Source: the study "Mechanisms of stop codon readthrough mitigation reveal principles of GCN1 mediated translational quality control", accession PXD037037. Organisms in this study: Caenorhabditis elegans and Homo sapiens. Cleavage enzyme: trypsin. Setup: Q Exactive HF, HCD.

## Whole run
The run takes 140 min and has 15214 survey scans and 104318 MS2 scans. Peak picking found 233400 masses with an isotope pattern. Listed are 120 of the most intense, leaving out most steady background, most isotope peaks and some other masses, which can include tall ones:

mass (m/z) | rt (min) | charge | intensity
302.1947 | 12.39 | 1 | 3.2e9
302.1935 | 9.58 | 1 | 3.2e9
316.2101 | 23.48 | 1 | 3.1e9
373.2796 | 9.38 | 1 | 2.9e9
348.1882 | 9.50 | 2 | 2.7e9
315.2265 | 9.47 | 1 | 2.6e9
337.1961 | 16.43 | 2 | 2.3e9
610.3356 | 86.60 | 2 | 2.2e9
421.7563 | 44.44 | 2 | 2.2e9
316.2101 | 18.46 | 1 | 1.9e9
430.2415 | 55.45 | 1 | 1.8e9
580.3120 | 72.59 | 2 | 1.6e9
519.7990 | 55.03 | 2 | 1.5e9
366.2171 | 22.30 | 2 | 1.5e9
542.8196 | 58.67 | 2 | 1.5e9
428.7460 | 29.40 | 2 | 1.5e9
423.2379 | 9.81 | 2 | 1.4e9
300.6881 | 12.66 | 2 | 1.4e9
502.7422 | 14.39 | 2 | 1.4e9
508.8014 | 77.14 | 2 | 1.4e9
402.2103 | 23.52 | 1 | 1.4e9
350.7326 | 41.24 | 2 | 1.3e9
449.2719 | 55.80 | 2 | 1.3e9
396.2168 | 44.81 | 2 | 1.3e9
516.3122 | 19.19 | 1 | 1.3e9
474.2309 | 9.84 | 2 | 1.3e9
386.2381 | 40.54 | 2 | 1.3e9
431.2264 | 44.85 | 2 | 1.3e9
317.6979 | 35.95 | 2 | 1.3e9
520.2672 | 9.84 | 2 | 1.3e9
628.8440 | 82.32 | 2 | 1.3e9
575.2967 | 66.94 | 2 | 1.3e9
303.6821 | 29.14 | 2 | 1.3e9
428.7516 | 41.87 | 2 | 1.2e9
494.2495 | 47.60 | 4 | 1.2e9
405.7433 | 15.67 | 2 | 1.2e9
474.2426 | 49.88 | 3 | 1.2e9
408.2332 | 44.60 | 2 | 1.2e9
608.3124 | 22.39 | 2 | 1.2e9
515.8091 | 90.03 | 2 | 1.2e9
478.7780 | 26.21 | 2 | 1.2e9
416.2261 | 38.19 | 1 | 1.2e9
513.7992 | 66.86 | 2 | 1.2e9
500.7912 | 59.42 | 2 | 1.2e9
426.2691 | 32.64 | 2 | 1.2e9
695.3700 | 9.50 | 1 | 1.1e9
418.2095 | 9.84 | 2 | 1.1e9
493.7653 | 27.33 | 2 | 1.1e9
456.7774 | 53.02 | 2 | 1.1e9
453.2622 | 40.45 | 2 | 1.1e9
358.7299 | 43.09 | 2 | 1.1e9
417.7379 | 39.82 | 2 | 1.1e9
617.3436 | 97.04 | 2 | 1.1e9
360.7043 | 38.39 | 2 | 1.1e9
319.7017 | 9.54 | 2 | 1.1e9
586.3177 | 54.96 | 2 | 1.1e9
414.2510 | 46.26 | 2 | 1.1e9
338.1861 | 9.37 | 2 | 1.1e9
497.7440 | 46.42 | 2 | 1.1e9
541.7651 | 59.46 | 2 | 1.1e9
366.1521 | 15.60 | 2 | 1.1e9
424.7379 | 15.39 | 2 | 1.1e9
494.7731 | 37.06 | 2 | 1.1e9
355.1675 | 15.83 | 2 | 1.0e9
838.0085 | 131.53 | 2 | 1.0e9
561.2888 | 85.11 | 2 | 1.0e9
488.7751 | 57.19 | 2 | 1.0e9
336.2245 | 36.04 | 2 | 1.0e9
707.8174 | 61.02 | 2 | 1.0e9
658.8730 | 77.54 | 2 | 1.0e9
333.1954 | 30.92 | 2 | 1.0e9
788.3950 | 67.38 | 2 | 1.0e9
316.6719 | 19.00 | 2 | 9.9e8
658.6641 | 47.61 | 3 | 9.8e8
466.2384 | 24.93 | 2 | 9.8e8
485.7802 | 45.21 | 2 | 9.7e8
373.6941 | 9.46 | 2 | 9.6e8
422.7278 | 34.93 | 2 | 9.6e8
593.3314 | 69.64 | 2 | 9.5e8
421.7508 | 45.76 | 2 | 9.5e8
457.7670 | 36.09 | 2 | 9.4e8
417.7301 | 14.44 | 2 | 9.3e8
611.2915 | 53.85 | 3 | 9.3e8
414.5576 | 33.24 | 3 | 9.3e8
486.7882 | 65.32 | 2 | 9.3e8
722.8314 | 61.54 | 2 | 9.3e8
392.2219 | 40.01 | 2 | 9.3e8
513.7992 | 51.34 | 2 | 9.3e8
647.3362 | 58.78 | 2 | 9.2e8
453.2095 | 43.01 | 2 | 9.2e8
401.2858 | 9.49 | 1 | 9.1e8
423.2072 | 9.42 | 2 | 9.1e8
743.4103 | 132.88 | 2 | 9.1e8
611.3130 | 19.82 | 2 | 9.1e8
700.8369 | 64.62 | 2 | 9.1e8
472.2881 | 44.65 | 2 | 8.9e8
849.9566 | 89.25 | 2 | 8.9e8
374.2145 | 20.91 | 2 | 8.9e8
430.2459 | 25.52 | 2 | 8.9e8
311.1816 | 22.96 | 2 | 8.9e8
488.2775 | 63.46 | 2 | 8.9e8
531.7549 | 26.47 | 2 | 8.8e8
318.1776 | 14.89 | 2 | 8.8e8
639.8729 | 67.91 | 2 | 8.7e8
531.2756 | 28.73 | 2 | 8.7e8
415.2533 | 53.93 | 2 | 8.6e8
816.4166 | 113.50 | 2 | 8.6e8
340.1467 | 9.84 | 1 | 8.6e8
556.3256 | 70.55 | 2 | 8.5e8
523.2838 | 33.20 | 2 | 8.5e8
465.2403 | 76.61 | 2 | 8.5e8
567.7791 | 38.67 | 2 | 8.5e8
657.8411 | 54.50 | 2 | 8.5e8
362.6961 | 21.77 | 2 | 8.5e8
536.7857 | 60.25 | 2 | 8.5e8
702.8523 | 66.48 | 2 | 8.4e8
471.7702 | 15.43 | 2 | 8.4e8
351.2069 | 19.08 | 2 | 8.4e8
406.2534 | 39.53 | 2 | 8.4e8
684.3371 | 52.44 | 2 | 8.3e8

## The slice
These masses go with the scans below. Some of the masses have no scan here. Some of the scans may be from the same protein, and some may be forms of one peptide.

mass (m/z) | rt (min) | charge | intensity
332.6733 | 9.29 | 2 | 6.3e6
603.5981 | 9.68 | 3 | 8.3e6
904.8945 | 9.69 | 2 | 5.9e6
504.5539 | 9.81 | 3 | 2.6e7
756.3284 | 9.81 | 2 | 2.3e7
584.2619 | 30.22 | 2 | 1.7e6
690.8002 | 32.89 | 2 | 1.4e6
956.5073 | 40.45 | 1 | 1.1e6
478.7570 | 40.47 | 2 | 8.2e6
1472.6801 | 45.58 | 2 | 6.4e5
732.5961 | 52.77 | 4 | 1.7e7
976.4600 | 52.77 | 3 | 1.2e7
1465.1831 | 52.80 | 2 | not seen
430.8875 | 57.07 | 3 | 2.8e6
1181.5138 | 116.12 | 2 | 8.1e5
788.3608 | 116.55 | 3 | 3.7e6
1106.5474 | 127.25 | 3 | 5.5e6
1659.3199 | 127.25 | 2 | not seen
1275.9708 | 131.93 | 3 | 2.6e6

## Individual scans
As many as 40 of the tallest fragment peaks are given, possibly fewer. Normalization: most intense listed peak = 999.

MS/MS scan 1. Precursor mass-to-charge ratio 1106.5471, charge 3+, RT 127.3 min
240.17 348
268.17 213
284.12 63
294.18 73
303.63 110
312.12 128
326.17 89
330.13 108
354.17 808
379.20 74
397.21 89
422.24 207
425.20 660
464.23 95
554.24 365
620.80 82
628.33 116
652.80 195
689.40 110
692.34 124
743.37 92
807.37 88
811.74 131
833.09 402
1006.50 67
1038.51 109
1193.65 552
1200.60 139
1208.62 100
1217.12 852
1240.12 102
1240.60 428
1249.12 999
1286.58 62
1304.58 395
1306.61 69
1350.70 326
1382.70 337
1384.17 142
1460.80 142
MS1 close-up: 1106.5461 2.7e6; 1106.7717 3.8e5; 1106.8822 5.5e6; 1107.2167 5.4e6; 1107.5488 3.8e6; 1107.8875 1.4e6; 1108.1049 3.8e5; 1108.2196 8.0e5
Peak identities: 464.23 -> y4; 692.34 -> y6 +VE; 807.37 -> y7 +D; 1304.58 -> y11; 652.80 -> y11++; 1038.51 -> y18++; 1200.60 -> y21++ +PVQ; 1249.12 -> y22++ +P; 1382.70 -> y25++ +PGL; 354.17 -> b3 +[-17.0265]-QLE; 425.20 -> b4 +A; 554.24 -> b5 +E; 743.37 -> y7-CH4SO; 1286.58 -> y11-H2O; 620.80 -> y11-CH4SO++; 1006.50 -> y18-CH4SO++; 1217.12 -> y22-CH4SO++; 1240.12 -> y22-H2O++; 1240.60 -> y22-NH3++; 1350.70 -> y25-CH4SO++; 326.17 -> a3; 397.21 -> a4; 268.17 -> internal PGL; 284.12 -> internal EPG; 294.18 -> internal PPV; 312.12 -> internal EAE-H2O; 330.13 -> internal EAE; 422.24 -> internal PPVQ
Peptide matches: {"[-17.0265]-QLEAEPGLPPVQPVFITVDPERDDVEAM[+15.9949]AR": "highly likely"}
Protein: Protein SCO2 homolog, mitochondrial (SCO2, O43819, Homo sapiens)

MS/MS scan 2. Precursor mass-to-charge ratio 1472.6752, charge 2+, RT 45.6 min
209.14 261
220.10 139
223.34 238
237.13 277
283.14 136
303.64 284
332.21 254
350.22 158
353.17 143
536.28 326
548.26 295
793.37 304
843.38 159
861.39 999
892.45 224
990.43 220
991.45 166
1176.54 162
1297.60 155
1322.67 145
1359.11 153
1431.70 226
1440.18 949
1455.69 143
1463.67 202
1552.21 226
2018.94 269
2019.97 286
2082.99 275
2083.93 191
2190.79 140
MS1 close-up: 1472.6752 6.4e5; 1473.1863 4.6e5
Peak identities: 548.26 -> y5; 861.39 -> y8 +PSE; 990.43 -> y9 +E; 1176.54 -> y11 +SV; 237.13 -> b2 +HV; 350.22 -> b3 +I; 536.28 -> b5 +AD; 793.37 -> b7 +QE; 892.45 -> b8 +V; 2083.93 -> b18; 843.38 -> y8-H2O; 332.21 -> b3-H2O; 209.14 -> a2; 1463.67 -> precursor-H2O++
Peptide matches: {"HVIADQEVM[+15.9949]ETN[+0.9840]RVESVEPSENEASK": "more likely than not", "HVIADQEVM[+15.9949]ETNRVESVEPSENEASK picked at isotope +1": "less likely"}
Either deamidation, or the instrument picked a heavier isotope.
Protein: Pinin (PNN, Q9H307, Homo sapiens)

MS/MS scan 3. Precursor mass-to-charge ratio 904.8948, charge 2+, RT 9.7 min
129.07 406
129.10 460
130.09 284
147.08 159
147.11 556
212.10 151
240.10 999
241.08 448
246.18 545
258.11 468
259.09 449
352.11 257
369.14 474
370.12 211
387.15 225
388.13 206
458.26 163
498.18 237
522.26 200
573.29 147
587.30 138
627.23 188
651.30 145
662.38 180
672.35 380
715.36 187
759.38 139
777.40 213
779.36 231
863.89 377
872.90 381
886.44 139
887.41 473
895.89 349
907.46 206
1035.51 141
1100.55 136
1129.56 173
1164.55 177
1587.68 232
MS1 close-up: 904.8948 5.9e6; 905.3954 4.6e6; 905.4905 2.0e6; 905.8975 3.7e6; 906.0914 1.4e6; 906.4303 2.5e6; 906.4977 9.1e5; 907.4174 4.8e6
Peak identities: 147.11 -> y1 +K; 246.18 -> y2 +V; 522.26 -> y4 +M[+15.9949]E; 651.30 -> y5 +E; 779.36 -> y6 +Q; 1035.51 -> y8 +QK; 1164.55 -> y9 +E; 258.11 -> b2 +EQ; 387.15 -> b3 +E; 129.10 -> y1-H2O; 130.09 -> y1-NH3; 458.26 -> y4-CH4SO; 715.36 -> y6-CH4SO; 1100.55 -> y9-CH4SO; 240.10 -> b2-H2O; 241.08 -> b2-NH3; 369.14 -> b3-H2O; 370.12 -> b3-NH3; 498.18 -> b4-H2O; 627.23 -> b5-H2O; 872.90 -> precursor-CH4SO++; 895.89 -> precursor-H2O++; 259.09 -> internal EE; 388.13 -> internal EEE
Peptide matches: {"EQEEEEQKQEM[+15.9949]EVK": "almost certain"}
Protein: Pinin (PNN, Q9H307, Homo sapiens)

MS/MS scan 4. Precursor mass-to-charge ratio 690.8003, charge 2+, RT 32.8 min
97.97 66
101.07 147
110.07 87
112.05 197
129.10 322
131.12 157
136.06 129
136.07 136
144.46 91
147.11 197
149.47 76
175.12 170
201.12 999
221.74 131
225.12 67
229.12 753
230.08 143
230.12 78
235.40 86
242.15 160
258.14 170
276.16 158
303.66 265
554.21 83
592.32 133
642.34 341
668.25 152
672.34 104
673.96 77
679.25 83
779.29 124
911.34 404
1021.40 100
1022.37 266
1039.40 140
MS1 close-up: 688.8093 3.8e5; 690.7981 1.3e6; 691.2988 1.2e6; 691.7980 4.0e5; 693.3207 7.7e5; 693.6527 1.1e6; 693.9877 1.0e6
Peak identities: 147.11 -> y1 +K; 276.16 -> y2 +E; 554.21 -> y4 +M[+31.9898]D; 668.25 -> y5 +N; 911.34 -> y7 +DQ; 1039.40 -> y8 +Q; 229.12 -> b2 +DL; 129.10 -> y1-H2O; 258.14 -> y2-H2O; 779.29 -> y6-NH3; 1022.37 -> y8-NH3; 201.12 -> a2; 242.15 -> internal IQ; 101.07 -> imm(Q)
Peptide matches: {"DLIQDQNM[+31.9898]DEK": "highly likely"}
Protein: Pinin (PNN, Q9H307, Homo sapiens)

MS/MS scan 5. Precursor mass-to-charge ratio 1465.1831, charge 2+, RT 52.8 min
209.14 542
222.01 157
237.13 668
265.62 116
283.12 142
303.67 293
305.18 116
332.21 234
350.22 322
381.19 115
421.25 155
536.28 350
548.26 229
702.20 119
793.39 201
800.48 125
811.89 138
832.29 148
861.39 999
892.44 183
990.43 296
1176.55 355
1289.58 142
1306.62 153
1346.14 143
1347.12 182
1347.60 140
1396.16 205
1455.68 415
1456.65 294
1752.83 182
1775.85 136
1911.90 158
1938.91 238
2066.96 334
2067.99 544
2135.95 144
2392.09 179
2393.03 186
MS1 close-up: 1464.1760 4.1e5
Peak identities: 305.18 -> y3 +ASK; 548.26 -> y5 +NE; 861.39 -> y8 +PSE; 990.43 -> y9 +E; 1176.55 -> y11 +SV; 1775.85 -> y16; 2392.09 -> y21; 1289.58 -> y23++ +AD; 1346.14 -> y24++ +I; 237.13 -> b2 +HV; 350.22 -> b3 +I; 536.28 -> b5 +AD; 793.39 -> b7 +QE; 892.44 -> b8 +V; 811.89 -> b14++; 2066.96 -> b18; 1347.60 -> b24++; 332.21 -> b3-H2O; 209.14 -> a2; 1455.68 -> precursor-NH3++
Peptide matches: {"HVIADQEVMETNRVESVEPSENEASK picked at isotope +2": "highly likely"}
Protein: Pinin (PNN, Q9H307, Homo sapiens)

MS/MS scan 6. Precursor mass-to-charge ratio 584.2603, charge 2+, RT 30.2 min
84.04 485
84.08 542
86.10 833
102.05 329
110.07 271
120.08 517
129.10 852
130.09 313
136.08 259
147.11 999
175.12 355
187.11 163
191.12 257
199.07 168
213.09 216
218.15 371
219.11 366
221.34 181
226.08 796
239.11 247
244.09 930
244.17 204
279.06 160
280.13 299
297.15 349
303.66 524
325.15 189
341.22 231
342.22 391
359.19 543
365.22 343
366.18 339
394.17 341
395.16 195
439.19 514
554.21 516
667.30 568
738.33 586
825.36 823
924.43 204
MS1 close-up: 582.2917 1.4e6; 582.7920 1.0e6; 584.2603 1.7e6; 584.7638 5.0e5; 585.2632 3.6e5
Peak identities: 147.11 -> y1 +K; 439.19 -> y3 +M[+31.9898]E; 554.21 -> y4 +D; 667.30 -> y5 +L; 738.33 -> y6 +A; 825.36 -> y7 +S; 924.43 -> y8 +V; 244.09 -> b2 +EN; 129.10 -> y1-H2O; 130.09 -> y1-NH3; 226.08 -> b2-H2O; 325.15 -> b3-H2O; 102.05 -> a1; 187.11 -> internal VS; 279.06 -> internal DM[+31.9898]; 84.04 -> imm(E-H2O); 84.08 -> imm(K-NH3); 86.10 -> imm(L/I)
Peptide matches: {"ENVSALDM[+31.9898]EK": "highly likely"}
Protein: Pinin (PNN, Q9H307, Homo sapiens)

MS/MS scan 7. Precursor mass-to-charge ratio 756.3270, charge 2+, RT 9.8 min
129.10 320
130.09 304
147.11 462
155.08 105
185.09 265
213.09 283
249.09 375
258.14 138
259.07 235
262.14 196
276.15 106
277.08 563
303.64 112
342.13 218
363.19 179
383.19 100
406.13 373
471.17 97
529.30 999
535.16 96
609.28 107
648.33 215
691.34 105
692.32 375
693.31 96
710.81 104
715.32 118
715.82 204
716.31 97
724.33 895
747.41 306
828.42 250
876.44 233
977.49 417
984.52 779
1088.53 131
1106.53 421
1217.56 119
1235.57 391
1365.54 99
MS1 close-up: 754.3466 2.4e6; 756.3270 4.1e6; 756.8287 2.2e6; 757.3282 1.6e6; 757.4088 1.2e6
Peak identities: 147.11 -> y1 +K; 276.15 -> y2 +E; 363.19 -> y3 +S; 648.33 -> y5 +RE; 876.44 -> y7 +EV; 977.49 -> y8 +T; 1106.53 -> y9 +E; 1235.57 -> y10 +E; 277.08 -> b2 +M[+15.9949]E; 406.13 -> b3 +E; 535.16 -> b4 +E; 1365.54 -> b11; 129.10 -> y1-H2O; 130.09 -> y1-NH3; 258.14 -> y2-H2O; 1088.53 -> y9-H2O; 1217.56 -> y10-H2O; 213.09 -> b2-CH4SO; 259.07 -> b2-H2O; 342.13 -> b3-CH4SO; 249.09 -> a2; 724.33 -> precursor-CH4SO++
Peptide matches: {"M[+15.9949]EEETEVRESEK": "almost certain"}
Protein: Pinin (PNN, Q9H307, Homo sapiens)

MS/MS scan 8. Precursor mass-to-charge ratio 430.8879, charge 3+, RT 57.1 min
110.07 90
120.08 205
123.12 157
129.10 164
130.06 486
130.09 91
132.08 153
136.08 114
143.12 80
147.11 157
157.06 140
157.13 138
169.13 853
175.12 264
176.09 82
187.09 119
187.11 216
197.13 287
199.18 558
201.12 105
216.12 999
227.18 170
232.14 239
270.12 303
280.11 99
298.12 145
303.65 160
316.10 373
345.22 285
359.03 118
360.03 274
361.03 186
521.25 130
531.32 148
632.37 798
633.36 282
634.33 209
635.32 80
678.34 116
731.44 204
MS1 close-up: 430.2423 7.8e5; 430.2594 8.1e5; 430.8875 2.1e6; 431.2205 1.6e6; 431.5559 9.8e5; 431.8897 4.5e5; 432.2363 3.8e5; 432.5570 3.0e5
Peak identities: 175.12 -> y1 +R; 232.14 -> y2 +G; 345.22 -> y3 +L; 531.32 -> y4 +K[+58.0055]; 632.37 -> y5 +T; 731.44 -> y6 +V; 298.12 -> b2-H2O
Peptide matches: {"EWM[+15.9949]PVTK[+58.0055]LGR": "more likely than not"}
Protein: Small ribosomal subunit protein uS5 (RPS2, P15880, Homo sapiens), if the peptide is right

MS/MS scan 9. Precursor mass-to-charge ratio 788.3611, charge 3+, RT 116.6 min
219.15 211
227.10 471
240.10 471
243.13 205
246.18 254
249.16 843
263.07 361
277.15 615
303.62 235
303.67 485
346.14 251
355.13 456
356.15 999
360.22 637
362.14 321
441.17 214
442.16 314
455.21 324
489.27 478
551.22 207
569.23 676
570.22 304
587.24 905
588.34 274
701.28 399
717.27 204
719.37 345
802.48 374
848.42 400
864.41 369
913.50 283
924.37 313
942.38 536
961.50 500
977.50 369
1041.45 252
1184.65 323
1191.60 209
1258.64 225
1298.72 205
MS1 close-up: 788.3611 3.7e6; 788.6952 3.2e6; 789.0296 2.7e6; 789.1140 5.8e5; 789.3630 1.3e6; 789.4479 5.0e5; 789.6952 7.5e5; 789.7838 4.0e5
Peak identities: 246.18 -> y2 +VK; 360.22 -> y3 +N; 489.27 -> y4 +E; 588.34 -> y5 +V; 719.37 -> y6 +M; 848.42 -> y7 +E; 961.50 -> y8 +L; 587.24 -> b5; 942.38 -> b8 +PEE; 1041.45 -> b9 +V; 1258.64 -> y11-CH4SO; 240.10 -> b2-NH3; 355.13 -> b3-NH3; 441.17 -> b4-H2O; 442.16 -> b4-NH3; 569.23 -> b5-H2O; 570.22 -> b5-NH3; 924.37 -> b8-H2O; 227.10 -> internal PE; 243.13 -> internal LE; 263.07 -> internal M[+15.9949]D; 356.15 -> internal PEE; 362.14 -> internal VM[+15.9949]D; 455.21 -> internal PEEV
Peptide matches: {"QQDSQPEEVM[+15.9949]DVLEMVENVK": "more likely than not", "QQDSQPEEVMDVLEM[+15.9949]VENVK": "less likely"}
Positional isomers that this scan does not fully resolve.
Protein: Pinin (PNN, Q9H307, Homo sapiens)

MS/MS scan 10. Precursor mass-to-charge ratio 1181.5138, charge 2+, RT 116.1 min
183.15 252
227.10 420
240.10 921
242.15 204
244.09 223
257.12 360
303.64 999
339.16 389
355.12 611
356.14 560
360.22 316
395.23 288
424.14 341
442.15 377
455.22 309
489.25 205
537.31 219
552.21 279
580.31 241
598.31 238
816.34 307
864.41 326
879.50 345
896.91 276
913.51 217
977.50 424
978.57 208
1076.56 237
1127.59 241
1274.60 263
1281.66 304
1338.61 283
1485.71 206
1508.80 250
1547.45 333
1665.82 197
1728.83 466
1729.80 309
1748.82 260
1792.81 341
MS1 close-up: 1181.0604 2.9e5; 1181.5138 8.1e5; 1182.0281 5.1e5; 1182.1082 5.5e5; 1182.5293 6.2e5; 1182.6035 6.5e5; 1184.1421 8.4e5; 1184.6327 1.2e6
Peak identities: 360.22 -> y3 +NVK; 864.41 -> y7; 977.50 -> y8 +L; 1076.56 -> y9 +V; 1338.61 -> y11 +M[+15.9949]D; 1792.81 -> y15; 896.91 -> y15++; 240.10 -> b2 +[-17.0265]-QQ; 355.12 -> b3 +D; 442.15 -> b4 +S; 1127.59 -> y10-CH4SO; 1728.83 -> y15-CH4SO; 424.14 -> b4-H2O; 552.21 -> b5-H2O; 356.14 -> internal PEE
Peptide matches: {"[-17.0265]-QQDSQPEEVM[+15.9949]DVLEM[+15.9949]VENVK": "highly likely"}
Protein: Pinin (PNN, Q9H307, Homo sapiens)

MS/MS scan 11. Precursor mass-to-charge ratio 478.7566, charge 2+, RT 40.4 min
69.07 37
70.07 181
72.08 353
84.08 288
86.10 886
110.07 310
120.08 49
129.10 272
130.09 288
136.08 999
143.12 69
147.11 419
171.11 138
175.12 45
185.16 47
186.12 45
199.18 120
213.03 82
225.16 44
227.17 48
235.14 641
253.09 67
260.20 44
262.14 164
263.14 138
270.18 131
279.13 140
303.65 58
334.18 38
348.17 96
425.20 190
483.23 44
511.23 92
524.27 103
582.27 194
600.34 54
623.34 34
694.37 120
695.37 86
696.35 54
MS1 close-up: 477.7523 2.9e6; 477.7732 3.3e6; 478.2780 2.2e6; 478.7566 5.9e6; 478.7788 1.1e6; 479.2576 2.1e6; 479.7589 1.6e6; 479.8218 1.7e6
Peak identities: 147.11 -> y1 +K; 262.14 -> y2 +D; 694.37 -> y6; 263.14 -> b2 +YV; 129.10 -> y1-H2O; 130.09 -> y1-NH3; 235.14 -> a2; 72.08 -> imm(V); 84.08 -> imm(K-NH3); 86.10 -> imm(L/I); 136.08 -> imm(Y)
Peptide matches: {"YVGYVLDK": "highly likely"}
Protein: Homeobox protein CDX-1 (CDX1, P47902, Homo sapiens)

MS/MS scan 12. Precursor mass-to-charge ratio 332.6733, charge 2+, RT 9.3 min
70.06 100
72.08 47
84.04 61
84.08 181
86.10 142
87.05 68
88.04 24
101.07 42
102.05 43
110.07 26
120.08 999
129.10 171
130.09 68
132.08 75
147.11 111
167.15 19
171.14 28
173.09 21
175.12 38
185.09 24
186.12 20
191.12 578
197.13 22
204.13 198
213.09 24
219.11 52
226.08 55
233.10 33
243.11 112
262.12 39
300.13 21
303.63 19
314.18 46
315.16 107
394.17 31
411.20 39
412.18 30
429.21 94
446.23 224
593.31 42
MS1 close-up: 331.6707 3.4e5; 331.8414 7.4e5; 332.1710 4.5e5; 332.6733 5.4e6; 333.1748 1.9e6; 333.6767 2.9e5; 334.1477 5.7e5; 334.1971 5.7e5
Peak identities: 147.11 -> y1 +K; 204.13 -> y2 +G; 446.23 -> y5 +GQG; 593.31 -> y6 +F; 219.11 -> b2 +AF; 129.10 -> y1-H2O; 130.09 -> y1-NH3; 186.12 -> y2-H2O; 429.21 -> y5-NH3; 191.12 -> a2; 243.11 -> internal GQG; 300.13 -> internal GQGG; 84.04 -> imm(Q-NH3); 84.08 -> imm(K-NH3); 101.07 -> imm(Q); 120.08 -> imm(F)
Peptide matches: {"AFGQGGK": "about even"}
Protein: CDT1 Geminin-binding domain-containing protein (cdt-1, Q86S68, Caenorhabditis elegans), if the peptide is right

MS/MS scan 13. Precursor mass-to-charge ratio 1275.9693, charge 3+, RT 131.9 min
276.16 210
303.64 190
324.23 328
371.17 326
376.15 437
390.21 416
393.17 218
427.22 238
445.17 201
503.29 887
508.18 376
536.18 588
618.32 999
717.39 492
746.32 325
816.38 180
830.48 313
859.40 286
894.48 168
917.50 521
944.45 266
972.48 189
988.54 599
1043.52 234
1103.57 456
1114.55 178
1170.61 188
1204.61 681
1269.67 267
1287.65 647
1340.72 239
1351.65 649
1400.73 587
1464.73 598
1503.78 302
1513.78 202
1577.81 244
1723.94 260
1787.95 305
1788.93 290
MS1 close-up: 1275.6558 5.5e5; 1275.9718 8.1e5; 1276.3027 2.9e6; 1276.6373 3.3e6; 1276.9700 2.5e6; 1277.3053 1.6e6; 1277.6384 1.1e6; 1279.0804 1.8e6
Peak identities: 276.16 -> y2 +TR; 390.21 -> y3 +N; 503.29 -> y4 +L; 618.32 -> y5 +D; 717.39 -> y6 +V; 830.48 -> y7 +L; 917.50 -> y8 +S; 988.54 -> y9 +A; 1103.57 -> y10 +D; 1204.61 -> y11 +T; 1351.65 -> y12 +M[+15.9949]; 1464.73 -> y13 +I; 1577.81 -> y14 +L; 1787.95 -> y16 +PL; 894.48 -> y16++; 324.23 -> b3 +LLP; 1170.61 -> b10; 1269.67 -> b11 +V; 1340.72 -> b12 +A; 1503.78 -> b13 +Y; 1287.65 -> y12-CH4SO; 1400.73 -> y13-CH4SO; 1723.94 -> y16-CH4SO; 371.17 -> internal C[+57.0215]PL; 376.15 -> internal YPD; 427.22 -> internal PTLD; 536.18 -> internal PDYC[+57.0215]; 746.32 -> internal PDYC[+57.0215]PL
Peptide matches: {"LLPTLDQNFQVAYPDYC[+57.0215]PLLIM[+15.9949]TDASLVDLNTR": "almost certain"}
Protein: Mitochondrial amidoxime reducing component 2 (MTARC2, Q969Z3, Homo sapiens)

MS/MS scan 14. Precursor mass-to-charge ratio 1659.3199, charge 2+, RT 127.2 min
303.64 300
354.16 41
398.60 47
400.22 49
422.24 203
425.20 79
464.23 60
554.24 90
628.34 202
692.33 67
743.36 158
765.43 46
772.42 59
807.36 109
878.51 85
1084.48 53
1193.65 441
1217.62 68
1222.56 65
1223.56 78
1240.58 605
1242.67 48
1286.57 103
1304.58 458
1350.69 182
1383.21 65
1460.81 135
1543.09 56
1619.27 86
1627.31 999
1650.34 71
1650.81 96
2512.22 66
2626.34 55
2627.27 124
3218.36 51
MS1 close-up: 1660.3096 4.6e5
The same neutral mass as scan 1, in a different charge state and at about the same time. The peaks in common include scan 1's b3, b4, b5, y4, y6, y7 and y11.
Peak identities: 464.23 -> y4; 692.33 -> y6 +VE; 807.36 -> y7 +D; 1304.58 -> y11; 354.16 -> b3 +[-17.0265]-QLE; 425.20 -> b4 +A; 554.24 -> b5 +E; 400.22 -> y4-CH4SO; 743.36 -> y7-CH4SO; 1286.57 -> y11-H2O; 1240.58 -> y22-NH3++; 1627.31 -> precursor-CH4SO++; 1650.81 -> precursor-NH3++; 422.24 -> internal PPVQ
Peptide matches: {"[-17.0265]-QLEAEPGLPPVQPVFITVDPERDDVEAM[+15.9949]AR": "about even"}
Protein: Protein SCO2 homolog, mitochondrial (SCO2, O43819, Homo sapiens), if the peptide is right

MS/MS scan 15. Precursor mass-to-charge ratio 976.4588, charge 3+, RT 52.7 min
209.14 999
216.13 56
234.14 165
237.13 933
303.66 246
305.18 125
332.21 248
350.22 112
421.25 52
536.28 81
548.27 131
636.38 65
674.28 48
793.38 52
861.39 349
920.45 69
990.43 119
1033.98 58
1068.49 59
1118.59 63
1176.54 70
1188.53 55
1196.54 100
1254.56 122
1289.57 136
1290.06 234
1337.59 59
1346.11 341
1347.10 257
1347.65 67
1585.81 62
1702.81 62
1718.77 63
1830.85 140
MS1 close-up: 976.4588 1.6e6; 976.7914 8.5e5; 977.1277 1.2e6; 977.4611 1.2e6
Peak identities: 234.14 -> y2 +SK; 305.18 -> y3 +A; 548.27 -> y5 +NE; 861.39 -> y8 +PSE; 990.43 -> y9 +E; 1176.54 -> y11 +SV; 1196.54 -> y21++; 1289.57 -> y23++ +AD; 1346.11 -> y24++ +I; 237.13 -> b2 +HV; 350.22 -> b3 +I; 421.25 -> b4 +A; 536.28 -> b5 +D; 793.38 -> b7 +QE; 1033.98 -> b18++; 216.13 -> y2-H2O; 1337.59 -> y24-NH3++; 332.21 -> b3-H2O; 209.14 -> a2
Peptide matches: {"HVIADQEVMETNRVESVEPSENEASK": "highly likely"}
Protein: Pinin (PNN, Q9H307, Homo sapiens)

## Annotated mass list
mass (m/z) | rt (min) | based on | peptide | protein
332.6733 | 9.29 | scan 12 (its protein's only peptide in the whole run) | AFGQGGK (uncertain) | cdt-1, if the peptide is right (rests on one peptide)
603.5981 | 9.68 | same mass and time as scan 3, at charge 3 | EQEEEEQKQEM[+15.9949]EVK | PNN
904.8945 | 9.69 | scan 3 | EQEEEEQKQEM[+15.9949]EVK | PNN
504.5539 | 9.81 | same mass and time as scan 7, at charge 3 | M[+15.9949]EEETEVRESEK | PNN
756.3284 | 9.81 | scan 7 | M[+15.9949]EEETEVRESEK | PNN
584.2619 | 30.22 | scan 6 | ENVSALDM[+31.9898]EK | PNN
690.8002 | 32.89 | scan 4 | DLIQDQNM[+31.9898]DEK | PNN
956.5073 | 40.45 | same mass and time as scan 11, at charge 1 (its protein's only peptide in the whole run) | YVGYVLDK | CDX1 (rests on one peptide)
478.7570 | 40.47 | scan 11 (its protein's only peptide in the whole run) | YVGYVLDK | CDX1 (rests on one peptide)
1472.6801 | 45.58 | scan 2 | HVIADQEVM[+15.9949]ETN[+0.9840]RVESVEPSENEASK (uncertain) | PNN
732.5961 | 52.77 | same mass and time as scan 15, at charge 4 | HVIADQEVMETNRVESVEPSENEASK | PNN
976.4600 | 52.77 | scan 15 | HVIADQEVMETNRVESVEPSENEASK | PNN
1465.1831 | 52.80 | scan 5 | HVIADQEVMETNRVESVEPSENEASK picked at isotope +2 | PNN
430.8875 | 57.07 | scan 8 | EWM[+15.9949]PVTK[+58.0055]LGR (uncertain) | RPS2, if the peptide is right
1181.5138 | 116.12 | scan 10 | [-17.0265]-QQDSQPEEVM[+15.9949]DVLEM[+15.9949]VENVK | PNN
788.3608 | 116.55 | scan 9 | QQDSQPEEVM[+15.9949]DVLEMVENVK (site uncertain) | PNN
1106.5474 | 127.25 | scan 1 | [-17.0265]-QLEAEPGLPPVQPVFITVDPERDDVEAM[+15.9949]AR | SCO2
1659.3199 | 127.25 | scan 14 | [-17.0265]-QLEAEPGLPPVQPVFITVDPERDDVEAM[+15.9949]AR (uncertain) | SCO2, if the peptide is right
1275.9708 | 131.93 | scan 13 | LLPTLDQNFQVAYPDYC[+57.0215]PLLIM[+15.9949]TDASLVDLNTR | MTARC2

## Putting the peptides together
- Scans 2, 3, 4, 5, 6, 7, 9, 10 and 15: 6 peptides of Pinin (PNN, Q9H307, Homo sapiens). These scans cover residues 127-137, 352-423 and 447-456 of its 717 residues.